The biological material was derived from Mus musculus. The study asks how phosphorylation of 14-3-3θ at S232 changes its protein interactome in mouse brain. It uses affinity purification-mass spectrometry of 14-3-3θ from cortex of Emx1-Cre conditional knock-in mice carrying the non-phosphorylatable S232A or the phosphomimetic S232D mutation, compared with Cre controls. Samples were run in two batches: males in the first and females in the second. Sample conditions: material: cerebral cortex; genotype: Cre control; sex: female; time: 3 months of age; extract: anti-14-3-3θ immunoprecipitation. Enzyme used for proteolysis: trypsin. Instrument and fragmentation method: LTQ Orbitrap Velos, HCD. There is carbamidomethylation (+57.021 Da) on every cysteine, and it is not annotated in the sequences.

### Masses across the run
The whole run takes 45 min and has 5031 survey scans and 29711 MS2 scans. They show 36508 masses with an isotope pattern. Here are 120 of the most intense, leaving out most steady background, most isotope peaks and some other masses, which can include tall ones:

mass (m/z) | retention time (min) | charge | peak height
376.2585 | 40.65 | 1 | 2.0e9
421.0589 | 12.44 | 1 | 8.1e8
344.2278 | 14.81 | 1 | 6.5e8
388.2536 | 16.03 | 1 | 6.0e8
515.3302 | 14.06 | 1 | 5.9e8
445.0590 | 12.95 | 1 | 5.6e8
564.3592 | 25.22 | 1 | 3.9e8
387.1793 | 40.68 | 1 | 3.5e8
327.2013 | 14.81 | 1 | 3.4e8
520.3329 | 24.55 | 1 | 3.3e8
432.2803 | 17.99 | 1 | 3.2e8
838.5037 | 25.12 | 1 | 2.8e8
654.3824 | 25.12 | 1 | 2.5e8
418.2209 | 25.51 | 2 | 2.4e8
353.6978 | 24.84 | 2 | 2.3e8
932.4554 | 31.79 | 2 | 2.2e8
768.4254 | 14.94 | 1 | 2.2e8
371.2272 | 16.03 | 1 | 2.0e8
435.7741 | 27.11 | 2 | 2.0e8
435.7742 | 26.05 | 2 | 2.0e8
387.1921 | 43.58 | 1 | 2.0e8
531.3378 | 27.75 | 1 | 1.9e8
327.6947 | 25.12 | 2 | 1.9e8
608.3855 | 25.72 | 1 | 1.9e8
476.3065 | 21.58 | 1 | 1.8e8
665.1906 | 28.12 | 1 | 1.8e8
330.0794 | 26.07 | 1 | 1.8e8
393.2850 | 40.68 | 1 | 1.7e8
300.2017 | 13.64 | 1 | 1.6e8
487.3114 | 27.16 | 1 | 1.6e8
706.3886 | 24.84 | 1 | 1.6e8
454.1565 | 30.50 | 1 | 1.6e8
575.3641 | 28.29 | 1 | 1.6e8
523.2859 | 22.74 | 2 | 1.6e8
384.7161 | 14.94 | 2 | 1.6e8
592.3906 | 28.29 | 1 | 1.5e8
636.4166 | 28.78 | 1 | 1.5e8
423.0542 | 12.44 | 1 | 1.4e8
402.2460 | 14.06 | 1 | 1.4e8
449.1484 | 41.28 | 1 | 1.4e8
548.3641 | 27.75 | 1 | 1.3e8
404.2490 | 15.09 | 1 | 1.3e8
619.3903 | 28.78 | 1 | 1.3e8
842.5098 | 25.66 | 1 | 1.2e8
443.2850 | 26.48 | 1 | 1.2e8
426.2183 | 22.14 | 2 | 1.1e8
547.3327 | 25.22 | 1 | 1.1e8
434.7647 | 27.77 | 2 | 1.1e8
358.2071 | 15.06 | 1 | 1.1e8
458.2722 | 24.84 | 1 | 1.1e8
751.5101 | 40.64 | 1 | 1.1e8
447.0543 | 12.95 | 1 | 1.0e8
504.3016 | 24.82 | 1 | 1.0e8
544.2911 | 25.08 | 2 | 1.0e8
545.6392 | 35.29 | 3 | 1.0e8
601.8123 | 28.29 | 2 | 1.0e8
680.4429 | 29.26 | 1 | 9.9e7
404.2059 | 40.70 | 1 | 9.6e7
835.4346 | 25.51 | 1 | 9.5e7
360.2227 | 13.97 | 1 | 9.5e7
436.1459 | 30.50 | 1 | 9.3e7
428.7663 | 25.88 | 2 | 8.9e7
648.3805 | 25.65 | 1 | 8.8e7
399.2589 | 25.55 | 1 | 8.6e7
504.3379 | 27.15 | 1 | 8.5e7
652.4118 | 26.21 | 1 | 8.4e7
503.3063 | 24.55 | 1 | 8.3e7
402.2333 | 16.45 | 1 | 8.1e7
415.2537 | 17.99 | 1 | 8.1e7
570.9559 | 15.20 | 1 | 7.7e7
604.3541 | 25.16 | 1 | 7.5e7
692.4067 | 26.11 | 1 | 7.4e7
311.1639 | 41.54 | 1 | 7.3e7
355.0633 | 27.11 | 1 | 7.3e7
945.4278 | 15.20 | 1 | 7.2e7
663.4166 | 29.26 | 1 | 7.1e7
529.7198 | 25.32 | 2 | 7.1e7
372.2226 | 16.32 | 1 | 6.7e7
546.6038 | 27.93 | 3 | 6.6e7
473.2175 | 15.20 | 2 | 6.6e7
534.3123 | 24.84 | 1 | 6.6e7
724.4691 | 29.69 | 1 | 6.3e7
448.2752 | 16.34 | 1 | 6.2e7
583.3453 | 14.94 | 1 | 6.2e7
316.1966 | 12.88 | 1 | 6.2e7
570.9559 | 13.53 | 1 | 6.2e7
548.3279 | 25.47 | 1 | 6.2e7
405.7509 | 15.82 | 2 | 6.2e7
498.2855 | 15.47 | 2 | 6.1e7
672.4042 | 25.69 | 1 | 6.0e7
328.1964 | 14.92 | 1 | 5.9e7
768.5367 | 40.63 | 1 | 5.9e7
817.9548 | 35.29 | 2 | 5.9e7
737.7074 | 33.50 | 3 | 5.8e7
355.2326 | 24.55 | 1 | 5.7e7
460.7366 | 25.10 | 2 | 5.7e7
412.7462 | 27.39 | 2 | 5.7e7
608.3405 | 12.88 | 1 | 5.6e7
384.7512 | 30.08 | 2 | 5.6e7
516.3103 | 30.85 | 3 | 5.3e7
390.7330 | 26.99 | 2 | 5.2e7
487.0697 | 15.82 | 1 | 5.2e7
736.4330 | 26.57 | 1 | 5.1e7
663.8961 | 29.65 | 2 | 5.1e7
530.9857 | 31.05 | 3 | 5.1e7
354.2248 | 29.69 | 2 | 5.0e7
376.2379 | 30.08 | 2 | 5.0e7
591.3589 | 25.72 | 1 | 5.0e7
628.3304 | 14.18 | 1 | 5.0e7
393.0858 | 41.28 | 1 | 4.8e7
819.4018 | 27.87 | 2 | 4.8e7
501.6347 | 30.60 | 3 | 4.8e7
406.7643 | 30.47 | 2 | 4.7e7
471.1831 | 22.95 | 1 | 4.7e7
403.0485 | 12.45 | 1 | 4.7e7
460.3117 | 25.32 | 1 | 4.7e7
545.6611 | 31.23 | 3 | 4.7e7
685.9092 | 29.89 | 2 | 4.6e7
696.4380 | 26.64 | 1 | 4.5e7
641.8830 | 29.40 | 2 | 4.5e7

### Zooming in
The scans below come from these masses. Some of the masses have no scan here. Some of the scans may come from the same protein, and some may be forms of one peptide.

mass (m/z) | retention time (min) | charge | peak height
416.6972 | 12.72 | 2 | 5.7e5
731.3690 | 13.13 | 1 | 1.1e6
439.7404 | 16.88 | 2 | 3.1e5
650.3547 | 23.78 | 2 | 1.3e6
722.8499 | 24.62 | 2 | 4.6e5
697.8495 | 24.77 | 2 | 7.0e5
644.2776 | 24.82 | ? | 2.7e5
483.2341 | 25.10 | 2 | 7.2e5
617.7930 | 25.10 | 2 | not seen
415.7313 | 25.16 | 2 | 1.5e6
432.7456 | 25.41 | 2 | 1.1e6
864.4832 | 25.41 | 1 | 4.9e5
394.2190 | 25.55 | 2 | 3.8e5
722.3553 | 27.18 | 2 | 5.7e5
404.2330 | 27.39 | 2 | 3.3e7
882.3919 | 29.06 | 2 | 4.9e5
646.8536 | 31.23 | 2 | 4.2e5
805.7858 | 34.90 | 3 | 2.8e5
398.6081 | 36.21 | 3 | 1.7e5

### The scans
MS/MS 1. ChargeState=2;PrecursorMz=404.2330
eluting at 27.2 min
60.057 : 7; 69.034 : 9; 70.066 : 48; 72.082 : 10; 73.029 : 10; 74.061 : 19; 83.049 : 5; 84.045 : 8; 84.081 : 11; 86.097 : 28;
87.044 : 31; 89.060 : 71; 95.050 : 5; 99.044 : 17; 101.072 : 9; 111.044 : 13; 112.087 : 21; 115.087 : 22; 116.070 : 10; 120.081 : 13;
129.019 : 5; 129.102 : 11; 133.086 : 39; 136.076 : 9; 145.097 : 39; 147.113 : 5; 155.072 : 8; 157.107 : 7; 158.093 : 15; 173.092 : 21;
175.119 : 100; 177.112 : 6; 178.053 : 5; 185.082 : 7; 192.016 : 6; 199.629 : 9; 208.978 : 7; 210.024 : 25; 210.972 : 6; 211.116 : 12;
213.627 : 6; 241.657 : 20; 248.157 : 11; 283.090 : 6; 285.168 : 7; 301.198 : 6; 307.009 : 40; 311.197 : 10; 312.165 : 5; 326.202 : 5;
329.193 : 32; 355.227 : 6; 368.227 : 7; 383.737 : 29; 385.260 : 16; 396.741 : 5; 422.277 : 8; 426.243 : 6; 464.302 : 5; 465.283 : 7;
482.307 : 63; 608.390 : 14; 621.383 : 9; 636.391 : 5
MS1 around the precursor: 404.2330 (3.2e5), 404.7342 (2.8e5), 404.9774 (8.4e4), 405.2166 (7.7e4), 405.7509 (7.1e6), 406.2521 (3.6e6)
Interpreted peaks:
y1 +R	175.119
y3 +GP	329.193
y4 +P	426.243
y4(2+)	213.627
b2 +RQ	285.168
y1-H2O	157.107
y1-NH3	158.093
y3-NH3	312.165
immonium P	70.066
immonium Q-NH3	84.045
immonium Q	101.072
immonium R-NH3	112.087
Leading candidate: RQPPGPR (confidence 80%)
From: Calcium/calmodulin-dependent protein kinase kinase 2 (Camkk2, Q8C078), if the peptide is right

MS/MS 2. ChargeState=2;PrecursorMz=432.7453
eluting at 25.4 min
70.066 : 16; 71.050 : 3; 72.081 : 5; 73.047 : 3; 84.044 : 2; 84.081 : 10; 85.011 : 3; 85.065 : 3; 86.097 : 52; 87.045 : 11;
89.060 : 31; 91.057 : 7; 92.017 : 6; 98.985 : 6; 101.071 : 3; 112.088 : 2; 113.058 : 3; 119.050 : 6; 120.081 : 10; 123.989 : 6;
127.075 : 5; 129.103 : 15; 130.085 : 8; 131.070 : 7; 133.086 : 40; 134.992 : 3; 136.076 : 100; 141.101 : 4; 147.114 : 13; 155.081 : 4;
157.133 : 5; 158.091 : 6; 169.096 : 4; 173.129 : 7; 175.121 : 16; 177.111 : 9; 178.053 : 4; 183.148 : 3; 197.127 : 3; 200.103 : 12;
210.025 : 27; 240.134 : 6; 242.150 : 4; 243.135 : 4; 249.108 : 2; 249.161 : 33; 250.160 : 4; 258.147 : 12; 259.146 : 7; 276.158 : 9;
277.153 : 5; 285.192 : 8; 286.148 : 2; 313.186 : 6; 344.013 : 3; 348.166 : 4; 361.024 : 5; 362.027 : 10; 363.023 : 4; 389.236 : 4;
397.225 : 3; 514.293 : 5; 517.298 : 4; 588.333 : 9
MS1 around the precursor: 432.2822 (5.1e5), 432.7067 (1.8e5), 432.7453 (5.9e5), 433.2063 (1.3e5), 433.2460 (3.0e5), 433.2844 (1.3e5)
Interpreted peaks:
y1 +K	147.114
y2 +E	276.158
y3 +L	389.236
y5 +GA	517.298
y6 +A	588.333
b2 +YL	277.153
y1-H2O	129.103
y1-NH3	130.085
y2-H2O	258.147
b2-H2O	259.146
a2	249.161
int. AGA	200.103
int. LAG	242.150
int. LE	243.135
int. LAGA	313.186
immonium E-H2O	84.044
immonium K-NH3	84.081
immonium L/I	86.097
immonium Y	136.076
Leading candidate: YLAGALEK (confidence 98%)
From: HECT-type E3 ubiquitin transferase (Herc1, E9PZP8)

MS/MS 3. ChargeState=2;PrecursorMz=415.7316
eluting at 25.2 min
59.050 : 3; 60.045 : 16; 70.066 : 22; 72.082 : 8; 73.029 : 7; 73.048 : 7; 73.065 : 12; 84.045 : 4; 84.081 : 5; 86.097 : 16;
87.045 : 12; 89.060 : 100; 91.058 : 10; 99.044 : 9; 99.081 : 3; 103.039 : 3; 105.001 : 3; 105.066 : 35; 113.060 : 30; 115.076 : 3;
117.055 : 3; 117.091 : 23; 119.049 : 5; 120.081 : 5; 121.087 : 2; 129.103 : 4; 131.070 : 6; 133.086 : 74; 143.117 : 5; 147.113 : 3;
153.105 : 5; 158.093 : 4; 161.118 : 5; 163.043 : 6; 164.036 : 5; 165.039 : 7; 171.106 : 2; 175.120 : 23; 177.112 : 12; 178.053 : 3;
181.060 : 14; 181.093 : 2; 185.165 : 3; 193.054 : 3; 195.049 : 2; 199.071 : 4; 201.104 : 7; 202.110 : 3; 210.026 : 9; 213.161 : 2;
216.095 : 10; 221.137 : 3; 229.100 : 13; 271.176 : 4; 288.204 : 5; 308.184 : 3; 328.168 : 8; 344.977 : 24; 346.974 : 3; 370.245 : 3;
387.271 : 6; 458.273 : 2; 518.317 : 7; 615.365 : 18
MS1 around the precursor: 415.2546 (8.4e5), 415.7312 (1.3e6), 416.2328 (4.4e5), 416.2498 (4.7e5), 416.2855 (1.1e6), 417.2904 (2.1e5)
Interpreted peaks:
y1 +R	175.120
y2 +L	288.204
y3 +V	387.271
y4 +M	518.317
y5 +P	615.365
y5(2+)	308.184
b2 +SQ	216.095
y1-NH3	158.093
y2-NH3	271.176
y3-NH3	370.245
b2-NH3	199.071
a1	60.045
int. PMV	328.168
immonium P	70.066
immonium V	72.082
immonium Q-NH3	84.045
immonium L/I	86.097
Leading candidate: SQPMVLR (confidence 98%)
From: Ras/Rap GTPase-activating protein SynGAP (Syngap1, F6SEU4)

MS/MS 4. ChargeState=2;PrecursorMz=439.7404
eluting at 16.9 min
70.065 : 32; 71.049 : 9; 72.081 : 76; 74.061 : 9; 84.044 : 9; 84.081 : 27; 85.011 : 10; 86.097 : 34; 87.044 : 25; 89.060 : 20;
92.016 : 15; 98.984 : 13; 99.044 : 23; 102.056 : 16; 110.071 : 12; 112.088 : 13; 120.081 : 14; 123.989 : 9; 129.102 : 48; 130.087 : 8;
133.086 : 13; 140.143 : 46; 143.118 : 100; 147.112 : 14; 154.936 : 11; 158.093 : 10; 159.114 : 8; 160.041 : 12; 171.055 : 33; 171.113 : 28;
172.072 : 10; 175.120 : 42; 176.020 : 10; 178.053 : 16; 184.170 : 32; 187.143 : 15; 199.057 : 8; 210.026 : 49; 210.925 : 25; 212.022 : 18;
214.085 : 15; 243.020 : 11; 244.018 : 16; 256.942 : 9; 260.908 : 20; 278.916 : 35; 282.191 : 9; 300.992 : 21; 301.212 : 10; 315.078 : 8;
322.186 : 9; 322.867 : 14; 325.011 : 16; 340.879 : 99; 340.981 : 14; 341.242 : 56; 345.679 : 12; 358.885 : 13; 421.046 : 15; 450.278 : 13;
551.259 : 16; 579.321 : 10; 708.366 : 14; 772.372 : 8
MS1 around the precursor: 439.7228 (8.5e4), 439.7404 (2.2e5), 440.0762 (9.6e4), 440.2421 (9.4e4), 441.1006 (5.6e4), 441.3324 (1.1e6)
Interpreted peaks:
y1 +R	175.120
y2 +F	322.186
y3 +K	450.278
y4 +E	579.321
y5 +E	708.366
b2 +AV	171.113
y1-NH3	158.093
y5-H2O(2+)	345.679
a2	143.118
immonium V	72.081
immonium E-H2O	84.044
immonium K-NH3	84.081
immonium E	102.056
immonium R-NH3	112.088
immonium F	120.081
Leading candidate: AVEEKFR (confidence 95%)
From: Spectrin beta chain (Sptbn2, Q68FG2)

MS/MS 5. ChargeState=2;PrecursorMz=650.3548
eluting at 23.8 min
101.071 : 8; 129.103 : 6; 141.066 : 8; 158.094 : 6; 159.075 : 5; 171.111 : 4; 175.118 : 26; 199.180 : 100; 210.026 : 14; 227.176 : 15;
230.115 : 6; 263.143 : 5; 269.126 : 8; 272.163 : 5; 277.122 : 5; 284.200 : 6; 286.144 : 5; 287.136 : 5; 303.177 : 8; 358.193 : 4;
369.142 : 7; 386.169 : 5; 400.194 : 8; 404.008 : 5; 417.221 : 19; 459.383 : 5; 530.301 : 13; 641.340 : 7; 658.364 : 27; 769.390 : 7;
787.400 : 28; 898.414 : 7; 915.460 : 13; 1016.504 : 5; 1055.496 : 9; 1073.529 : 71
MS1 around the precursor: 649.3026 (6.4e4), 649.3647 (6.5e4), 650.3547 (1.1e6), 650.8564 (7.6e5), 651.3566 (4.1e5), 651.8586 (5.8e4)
Interpreted peaks:
y1 +R	175.118
y2 +Q	303.177
y3 +N	417.221
y4 +L	530.301
y5 +Q	658.364
y6 +E	787.400
y7 +Q	915.460
y8 +T	1016.504
y9 +G	1073.529
b2 +II	227.176
b3 +G	284.200
y1-NH3	158.094
y3-NH3	400.194
y6-H2O	769.390
a2	199.180
precursor-H2O(2+)	641.340
int. GT-H2O	141.066
int. GT	159.075
int. IG	171.111
int. TQ	230.115
int. GTQ	287.136
int. QEQ	386.169
immonium Q	101.071
Leading candidate: IIGTQEQLNQR (confidence 99%)
From: Spectrin beta chain (Sptbn2, Q68FG2)

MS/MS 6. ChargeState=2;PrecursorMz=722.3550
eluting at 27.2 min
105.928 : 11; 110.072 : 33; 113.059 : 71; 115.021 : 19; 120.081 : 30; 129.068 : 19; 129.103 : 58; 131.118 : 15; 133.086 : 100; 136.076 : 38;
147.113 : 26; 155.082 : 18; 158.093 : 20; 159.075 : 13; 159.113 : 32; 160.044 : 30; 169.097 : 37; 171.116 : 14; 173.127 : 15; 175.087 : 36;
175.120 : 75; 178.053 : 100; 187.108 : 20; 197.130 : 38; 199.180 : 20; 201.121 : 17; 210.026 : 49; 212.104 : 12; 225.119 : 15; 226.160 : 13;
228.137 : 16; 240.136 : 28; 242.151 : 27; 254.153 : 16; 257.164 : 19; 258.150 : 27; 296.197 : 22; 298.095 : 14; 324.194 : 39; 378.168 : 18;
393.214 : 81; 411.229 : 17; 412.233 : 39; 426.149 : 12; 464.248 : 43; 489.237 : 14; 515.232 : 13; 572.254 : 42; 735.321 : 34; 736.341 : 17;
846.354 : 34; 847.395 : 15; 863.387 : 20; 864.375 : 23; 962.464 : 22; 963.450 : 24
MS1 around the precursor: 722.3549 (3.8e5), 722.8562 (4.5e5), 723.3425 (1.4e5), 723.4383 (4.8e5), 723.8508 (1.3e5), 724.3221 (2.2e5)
Interpreted peaks:
y1 +K	147.113
y3 +HQ	412.233
y4 +C	572.254
y5 +Y	735.321
y6 +Q	863.387
y7 +V	962.464
b2 +[-17.0265]-QI	225.119
b3 +V	324.194
b4 +S	411.229
y1-H2O	129.103
y2-H2O	257.164
y2-NH3	258.150
y6-NH3	846.354
b4-H2O	393.214
b5-H2O	464.248
a2	197.130
a3	296.197
immonium H	110.072
immonium Y	136.076
Leading candidate: [-17.0265]-QIVSAVQYCHQK (confidence 99%)
From: Serine/threonine-protein kinase MARK1 (Mark1, Q8VHJ5) (or a close relative)

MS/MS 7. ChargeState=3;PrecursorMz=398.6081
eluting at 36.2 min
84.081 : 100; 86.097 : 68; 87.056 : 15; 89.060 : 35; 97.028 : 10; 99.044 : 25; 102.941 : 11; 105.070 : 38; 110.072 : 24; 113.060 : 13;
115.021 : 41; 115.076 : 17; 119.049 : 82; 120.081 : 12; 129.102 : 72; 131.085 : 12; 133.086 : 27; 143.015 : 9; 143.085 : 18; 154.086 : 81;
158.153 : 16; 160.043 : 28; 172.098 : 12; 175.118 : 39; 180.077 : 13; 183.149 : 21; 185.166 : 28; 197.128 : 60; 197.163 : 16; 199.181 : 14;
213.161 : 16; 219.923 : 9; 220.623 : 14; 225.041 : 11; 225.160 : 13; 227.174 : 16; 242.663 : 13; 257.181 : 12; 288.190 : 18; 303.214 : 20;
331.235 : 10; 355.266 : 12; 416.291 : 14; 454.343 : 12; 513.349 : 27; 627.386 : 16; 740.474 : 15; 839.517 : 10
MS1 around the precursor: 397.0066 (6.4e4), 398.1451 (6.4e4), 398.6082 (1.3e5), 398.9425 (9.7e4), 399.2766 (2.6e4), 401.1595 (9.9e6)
Interpreted peaks:
y1 +R	175.118
y2 +K	303.214
y3 +I	416.291
y4 +P	513.349
y4(2+)	257.181
y5 +N	627.386
y6 +L	740.474
b3 +KLL	355.266
b4 +V	454.343
b2-NH3	225.160
immonium K-NH3	84.081
immonium L/I	86.097
immonium N	87.056
Leading candidate: KLLVLNPIKR (confidence 99%)
From: Serine/threonine-protein kinase MARK1 (Mark1, Q8VHJ5)

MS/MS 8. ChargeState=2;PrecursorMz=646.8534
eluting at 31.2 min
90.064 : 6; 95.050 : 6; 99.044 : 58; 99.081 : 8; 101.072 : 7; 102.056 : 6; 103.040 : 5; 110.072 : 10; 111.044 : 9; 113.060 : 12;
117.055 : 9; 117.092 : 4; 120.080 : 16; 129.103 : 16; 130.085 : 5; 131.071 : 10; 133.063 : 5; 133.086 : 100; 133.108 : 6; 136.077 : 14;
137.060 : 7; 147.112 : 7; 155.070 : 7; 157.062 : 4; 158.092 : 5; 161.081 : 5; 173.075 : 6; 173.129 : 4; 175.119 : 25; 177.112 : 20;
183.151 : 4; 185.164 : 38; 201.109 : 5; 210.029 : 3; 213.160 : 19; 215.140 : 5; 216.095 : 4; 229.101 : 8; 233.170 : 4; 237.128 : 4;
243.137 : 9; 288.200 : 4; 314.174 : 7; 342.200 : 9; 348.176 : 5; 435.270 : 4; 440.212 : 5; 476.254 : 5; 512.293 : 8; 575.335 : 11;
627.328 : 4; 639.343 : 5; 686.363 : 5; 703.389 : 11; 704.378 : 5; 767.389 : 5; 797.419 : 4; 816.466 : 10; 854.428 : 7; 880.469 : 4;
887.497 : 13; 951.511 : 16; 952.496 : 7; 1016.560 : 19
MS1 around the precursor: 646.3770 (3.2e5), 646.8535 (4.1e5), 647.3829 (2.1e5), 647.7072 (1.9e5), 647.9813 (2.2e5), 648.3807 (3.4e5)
Interpreted peaks:
y1 +R	175.119
y2 +I	288.200
y3 +F	435.270
y6 +QGM[+15.9949]	767.389
y7 +L	880.469
y8 +A	951.511
y8(2+)	476.254
b2 +VI	213.160
b3 +E	342.200
y1-NH3	158.092
y6-CH4SO	703.389
y7-CH4SO	816.466
a2	185.164
immonium Q	101.072
immonium E	102.056
immonium F	120.080
Leading candidate: VIEALQGM[+15.9949]FIR (confidence 99%)
From: HECT-type E3 ubiquitin transferase (Herc1, E9PZP8)

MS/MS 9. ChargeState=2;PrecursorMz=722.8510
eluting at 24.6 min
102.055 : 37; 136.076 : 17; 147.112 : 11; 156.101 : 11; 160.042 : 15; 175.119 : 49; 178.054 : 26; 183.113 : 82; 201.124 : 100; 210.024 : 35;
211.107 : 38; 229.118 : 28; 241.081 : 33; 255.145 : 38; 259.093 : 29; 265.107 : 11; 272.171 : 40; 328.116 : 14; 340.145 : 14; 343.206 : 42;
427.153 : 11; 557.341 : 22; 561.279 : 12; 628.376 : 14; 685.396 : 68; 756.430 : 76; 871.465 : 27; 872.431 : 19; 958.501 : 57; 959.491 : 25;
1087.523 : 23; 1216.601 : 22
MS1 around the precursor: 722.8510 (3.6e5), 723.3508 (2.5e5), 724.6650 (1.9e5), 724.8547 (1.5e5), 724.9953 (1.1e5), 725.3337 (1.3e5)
Interpreted peaks:
y1 +R	175.119
y2 +P	272.171
y3 +A	343.206
y5 +TL	557.341
y6 +A	628.376
y7 +G	685.396
y8 +A	756.430
y9 +D	871.465
y10 +S	958.501
y11 +E	1087.523
y12 +E	1216.601
b2 +EV	229.118
y2-NH3	255.145
b2-H2O	211.107
b3-H2O	340.145
a1	102.055
a2	201.124
int. EE-H2O	241.081
int. EE	259.093
Leading candidate: EVEESDAGATLAPR (confidence 99%)
From: PH and SEC7 domain-containing protein 1 (Psd, Q5DTT2)

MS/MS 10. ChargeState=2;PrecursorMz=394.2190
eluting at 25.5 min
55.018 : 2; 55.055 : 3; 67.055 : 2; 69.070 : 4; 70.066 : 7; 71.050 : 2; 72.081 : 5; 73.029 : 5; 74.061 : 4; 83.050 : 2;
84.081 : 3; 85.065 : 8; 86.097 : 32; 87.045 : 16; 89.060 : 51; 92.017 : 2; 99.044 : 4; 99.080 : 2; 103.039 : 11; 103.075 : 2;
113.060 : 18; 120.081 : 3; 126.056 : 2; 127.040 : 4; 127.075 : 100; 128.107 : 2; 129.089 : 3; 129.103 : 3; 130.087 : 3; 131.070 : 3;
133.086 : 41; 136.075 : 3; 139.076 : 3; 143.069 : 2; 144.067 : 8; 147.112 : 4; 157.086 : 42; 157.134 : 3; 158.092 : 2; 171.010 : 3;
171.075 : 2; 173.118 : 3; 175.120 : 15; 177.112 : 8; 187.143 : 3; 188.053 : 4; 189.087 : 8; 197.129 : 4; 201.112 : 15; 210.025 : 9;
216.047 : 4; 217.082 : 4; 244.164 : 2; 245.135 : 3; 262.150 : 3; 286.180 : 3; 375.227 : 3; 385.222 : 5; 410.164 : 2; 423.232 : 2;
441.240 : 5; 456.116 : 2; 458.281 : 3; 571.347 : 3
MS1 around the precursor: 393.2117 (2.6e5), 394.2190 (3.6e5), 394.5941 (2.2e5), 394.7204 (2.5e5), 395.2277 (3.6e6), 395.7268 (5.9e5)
Interpreted peaks:
y1 +K	147.112
y3 +TH	385.222
b2 +ST	189.087
y1-H2O	129.103
y1-NH3	130.087
b2-H2O	171.075
immonium T	74.061
immonium K-NH3	84.081
immonium L/I	86.097
Leading candidate: STLTTHK (confidence 65%)
From: Zinc finger protein 677 (Zfp677, Q6PEP4), if the peptide is right

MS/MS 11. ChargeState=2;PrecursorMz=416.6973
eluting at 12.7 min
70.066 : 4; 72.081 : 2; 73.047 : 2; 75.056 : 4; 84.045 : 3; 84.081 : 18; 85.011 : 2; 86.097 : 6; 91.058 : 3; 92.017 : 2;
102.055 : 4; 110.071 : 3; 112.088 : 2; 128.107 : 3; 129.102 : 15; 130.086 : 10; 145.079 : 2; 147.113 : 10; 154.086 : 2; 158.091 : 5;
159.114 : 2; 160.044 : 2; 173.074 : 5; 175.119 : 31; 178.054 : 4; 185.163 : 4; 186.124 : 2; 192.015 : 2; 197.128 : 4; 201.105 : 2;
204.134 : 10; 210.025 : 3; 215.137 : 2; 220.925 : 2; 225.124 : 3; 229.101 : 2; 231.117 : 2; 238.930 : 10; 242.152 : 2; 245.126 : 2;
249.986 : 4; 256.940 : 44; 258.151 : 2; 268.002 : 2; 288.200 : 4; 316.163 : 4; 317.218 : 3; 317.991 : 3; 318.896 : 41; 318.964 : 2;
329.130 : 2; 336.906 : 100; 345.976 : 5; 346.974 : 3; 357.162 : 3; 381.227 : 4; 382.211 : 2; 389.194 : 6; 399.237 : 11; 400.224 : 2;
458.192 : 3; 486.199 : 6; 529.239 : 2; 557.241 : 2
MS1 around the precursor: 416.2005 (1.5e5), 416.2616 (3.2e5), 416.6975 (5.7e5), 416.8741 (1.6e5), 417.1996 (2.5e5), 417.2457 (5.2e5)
Interpreted peaks:
y1 +K	147.113
b4	486.199
b5 +A	557.241
y1-H2O	129.102
y1-NH3	130.086
immonium V	72.081
immonium E-H2O	84.045
immonium K-NH3	84.081
immonium E	102.055
Leading candidate: [+26.0157]-MVNDAEK (confidence 40%)
From: Endoplasmic reticulum chaperone BiP (Hspa5, P20029), if the peptide is right

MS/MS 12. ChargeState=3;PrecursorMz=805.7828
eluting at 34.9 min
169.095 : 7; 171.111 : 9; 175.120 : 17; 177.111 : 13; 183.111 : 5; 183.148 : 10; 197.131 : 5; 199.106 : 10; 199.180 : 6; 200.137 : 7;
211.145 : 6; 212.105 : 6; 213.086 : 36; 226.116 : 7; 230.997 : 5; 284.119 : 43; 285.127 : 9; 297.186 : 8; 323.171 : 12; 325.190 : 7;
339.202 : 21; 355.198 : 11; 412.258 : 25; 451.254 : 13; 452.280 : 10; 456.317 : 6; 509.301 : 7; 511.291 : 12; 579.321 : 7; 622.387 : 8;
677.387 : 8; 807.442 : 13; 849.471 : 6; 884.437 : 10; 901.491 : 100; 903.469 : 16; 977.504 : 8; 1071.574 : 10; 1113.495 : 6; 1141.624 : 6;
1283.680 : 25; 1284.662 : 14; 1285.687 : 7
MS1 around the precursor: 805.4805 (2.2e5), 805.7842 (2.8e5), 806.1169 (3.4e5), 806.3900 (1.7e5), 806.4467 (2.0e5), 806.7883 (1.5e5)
Interpreted peaks:
y1 +R	175.120
y5	579.321
y8 +PPQ	901.491
y8(2+)	451.254
y10 +AV	1071.574
y12 +PD	1283.680
b2 +AP	169.095
b3 +G	226.116
b4 +V	325.190
b6 +SV	511.291
b9 +PLQ	849.471
int. PPQ	323.171
int. PLQ	339.202
int. LQLG	412.258
Leading candidate: APGVSVPLQLGLPDAVPPQYGALR (confidence 90%)
From: HECT-type E3 ubiquitin transferase (Herc1, E9PZP8)

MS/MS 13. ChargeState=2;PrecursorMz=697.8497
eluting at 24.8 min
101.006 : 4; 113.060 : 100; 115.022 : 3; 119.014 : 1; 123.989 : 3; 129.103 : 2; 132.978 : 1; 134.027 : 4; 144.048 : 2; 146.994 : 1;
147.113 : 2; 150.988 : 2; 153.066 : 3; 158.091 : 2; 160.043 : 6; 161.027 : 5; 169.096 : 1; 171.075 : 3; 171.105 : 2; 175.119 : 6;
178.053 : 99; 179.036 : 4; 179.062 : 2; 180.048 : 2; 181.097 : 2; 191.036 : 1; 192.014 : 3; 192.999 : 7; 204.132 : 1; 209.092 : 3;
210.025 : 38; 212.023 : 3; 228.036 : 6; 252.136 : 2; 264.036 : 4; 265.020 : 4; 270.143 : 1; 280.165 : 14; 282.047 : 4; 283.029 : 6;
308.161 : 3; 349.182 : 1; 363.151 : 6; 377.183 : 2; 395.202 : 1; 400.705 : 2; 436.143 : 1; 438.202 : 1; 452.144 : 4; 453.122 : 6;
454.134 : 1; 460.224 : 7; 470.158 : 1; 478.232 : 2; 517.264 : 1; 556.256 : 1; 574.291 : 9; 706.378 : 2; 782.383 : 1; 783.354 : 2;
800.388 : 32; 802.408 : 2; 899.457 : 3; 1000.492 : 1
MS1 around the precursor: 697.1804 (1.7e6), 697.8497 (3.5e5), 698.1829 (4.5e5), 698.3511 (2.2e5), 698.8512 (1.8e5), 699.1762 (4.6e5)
Interpreted peaks:
y1 +R	175.119
y3 +SS	349.182
y5 +PA	517.264
y6 +G	574.291
y8 +PE	800.388
y8(2+)	400.705
y9 +V	899.457
y10 +T	1000.492
b2 +[-17.0265]-QP	209.092
b3 +V	308.161
y1-NH3	158.091
y8-H2O	782.383
y8-NH3	783.354
b4-H2O	377.183
b5-H2O	478.232
a2	181.097
a3	280.165
Leading candidate: [-17.0265]-QPVSTVPEGPASSR (confidence 99%)
From: Apical junction component 1 homolog (Ajm1, A2AJA9)

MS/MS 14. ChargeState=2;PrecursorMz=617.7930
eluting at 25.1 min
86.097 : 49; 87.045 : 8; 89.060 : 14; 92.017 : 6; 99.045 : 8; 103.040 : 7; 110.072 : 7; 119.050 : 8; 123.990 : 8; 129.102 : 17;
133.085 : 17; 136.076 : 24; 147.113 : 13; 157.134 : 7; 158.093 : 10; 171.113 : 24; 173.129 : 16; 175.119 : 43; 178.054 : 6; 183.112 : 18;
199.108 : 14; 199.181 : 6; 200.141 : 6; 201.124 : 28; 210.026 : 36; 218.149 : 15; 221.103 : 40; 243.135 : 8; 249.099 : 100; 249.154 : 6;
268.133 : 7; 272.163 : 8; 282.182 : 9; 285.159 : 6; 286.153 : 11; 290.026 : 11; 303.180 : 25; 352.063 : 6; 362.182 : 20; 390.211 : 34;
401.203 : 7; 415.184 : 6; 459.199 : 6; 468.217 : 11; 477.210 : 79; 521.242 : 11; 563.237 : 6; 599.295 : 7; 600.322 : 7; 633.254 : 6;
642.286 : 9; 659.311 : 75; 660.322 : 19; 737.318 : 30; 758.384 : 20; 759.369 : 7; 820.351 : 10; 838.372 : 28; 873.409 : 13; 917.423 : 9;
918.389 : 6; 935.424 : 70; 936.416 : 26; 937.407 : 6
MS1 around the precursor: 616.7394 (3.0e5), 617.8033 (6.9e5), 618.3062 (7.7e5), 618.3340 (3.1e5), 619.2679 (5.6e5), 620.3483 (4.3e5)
Interpreted peaks:
y1 +R	175.119
y2 +Q	303.180
y3 +S	390.211
y6 +PGD	659.311
y7 +V	758.384
y8 +D	873.409
b2 +[-17.0265]-QH	249.099
b3 +L	362.182
b4 +D	477.210
y1-NH3	158.093
y2-NH3	286.153
y6-NH3	642.286
b4-H2O	459.199
a2	221.103
immonium L/I	86.097
immonium H	110.072
Leading candidate: [-17.0265]-QHLDVPGDSQR (confidence 99%)
From: Sorbin and SH3 domain-containing protein 2 (Sorbs2, Q3UTJ2)

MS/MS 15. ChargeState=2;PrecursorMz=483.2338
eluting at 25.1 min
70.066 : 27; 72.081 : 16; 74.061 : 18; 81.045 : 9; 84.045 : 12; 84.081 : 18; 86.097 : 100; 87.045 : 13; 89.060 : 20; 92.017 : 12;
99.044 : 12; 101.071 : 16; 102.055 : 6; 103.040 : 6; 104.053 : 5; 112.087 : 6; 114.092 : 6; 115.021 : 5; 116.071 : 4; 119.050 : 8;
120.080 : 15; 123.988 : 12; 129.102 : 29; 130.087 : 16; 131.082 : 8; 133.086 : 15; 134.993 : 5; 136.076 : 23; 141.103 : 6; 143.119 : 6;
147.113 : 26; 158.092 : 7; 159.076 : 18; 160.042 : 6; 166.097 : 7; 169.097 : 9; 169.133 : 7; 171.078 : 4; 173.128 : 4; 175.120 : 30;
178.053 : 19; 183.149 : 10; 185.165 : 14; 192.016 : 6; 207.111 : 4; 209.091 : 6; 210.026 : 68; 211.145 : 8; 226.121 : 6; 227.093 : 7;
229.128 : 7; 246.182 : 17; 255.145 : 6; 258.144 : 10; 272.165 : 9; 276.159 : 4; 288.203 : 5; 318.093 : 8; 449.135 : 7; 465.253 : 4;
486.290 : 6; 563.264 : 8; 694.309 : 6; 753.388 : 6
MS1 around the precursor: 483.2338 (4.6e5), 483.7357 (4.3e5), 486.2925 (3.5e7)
Interpreted peaks:
y1 +K	147.113
y2 +V	246.182
y5 +SDD	563.264
y6 +M	694.309
b2 +TG	159.076
b3 +L	272.165
y1-H2O	129.102
y1-NH3	130.087
a1	74.061
a2	131.082
int. SDD	318.093
int. MSDD	449.135
immonium V	72.081
immonium K-NH3	84.081
immonium L/I	86.097
immonium M	104.053
Leading candidate: TGLMSDDVK (confidence 99%)
From: HECT-type E3 ubiquitin transferase (Herc1, E9PZP8)

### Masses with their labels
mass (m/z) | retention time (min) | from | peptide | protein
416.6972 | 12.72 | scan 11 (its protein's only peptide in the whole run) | [+26.0157]-MVNDAEK (only a guess) | Hspa5, if the peptide is right (rests on one peptide)
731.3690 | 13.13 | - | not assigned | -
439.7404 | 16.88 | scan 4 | AVEEKFR | Sptbn2
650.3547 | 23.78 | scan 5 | IIGTQEQLNQR | Sptbn2
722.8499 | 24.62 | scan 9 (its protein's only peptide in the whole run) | EVEESDAGATLAPR | Psd (rests on one peptide)
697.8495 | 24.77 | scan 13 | [-17.0265]-QPVSTVPEGPASSR | Ajm1
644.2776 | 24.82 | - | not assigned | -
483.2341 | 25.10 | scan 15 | TGLMSDDVK | Herc1
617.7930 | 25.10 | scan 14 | [-17.0265]-QHLDVPGDSQR | Sorbs2
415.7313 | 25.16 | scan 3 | SQPMVLR | Syngap1
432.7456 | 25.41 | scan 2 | YLAGALEK | Herc1
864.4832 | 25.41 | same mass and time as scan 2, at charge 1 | YLAGALEK | Herc1
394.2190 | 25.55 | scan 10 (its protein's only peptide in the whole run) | STLTTHK (uncertain) | Zfp677, if the peptide is right (rests on one peptide)
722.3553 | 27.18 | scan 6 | [-17.0265]-QIVSAVQYCHQK | Mark1 (or a close relative)
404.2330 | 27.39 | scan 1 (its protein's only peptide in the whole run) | RQPPGPR (uncertain) | Camkk2, if the peptide is right (rests on one peptide)
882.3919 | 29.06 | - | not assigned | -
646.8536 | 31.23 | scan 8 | VIEALQGM[+15.9949]FIR | Herc1
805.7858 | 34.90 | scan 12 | APGVSVPLQLGLPDAVPPQYGALR | Herc1
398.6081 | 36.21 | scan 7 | KLLVLNPIKR | Mark1

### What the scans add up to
- Scans 2, 8, 12 and 15: 4 peptides of HECT-type E3 ubiquitin transferase (Herc1, E9PZP8). These scans cover residues 607-617, 2440-2448, 3498-3505 and 4365-4388 of its 4859 residues.
- Scans 4 and 5: 2 peptides of Spectrin beta chain (Sptbn2, Q68FG2). These scans cover residues 929-939 and 1465-1471 of its 2388 residues.
- Scans 6 and 7: 2 peptides of Serine/threonine-protein kinase MARK1 (Mark1, Q8VHJ5). These scans cover residues 165-176 and 290-299 of its 795 residues. 1 of the peptides could also come from a close relative.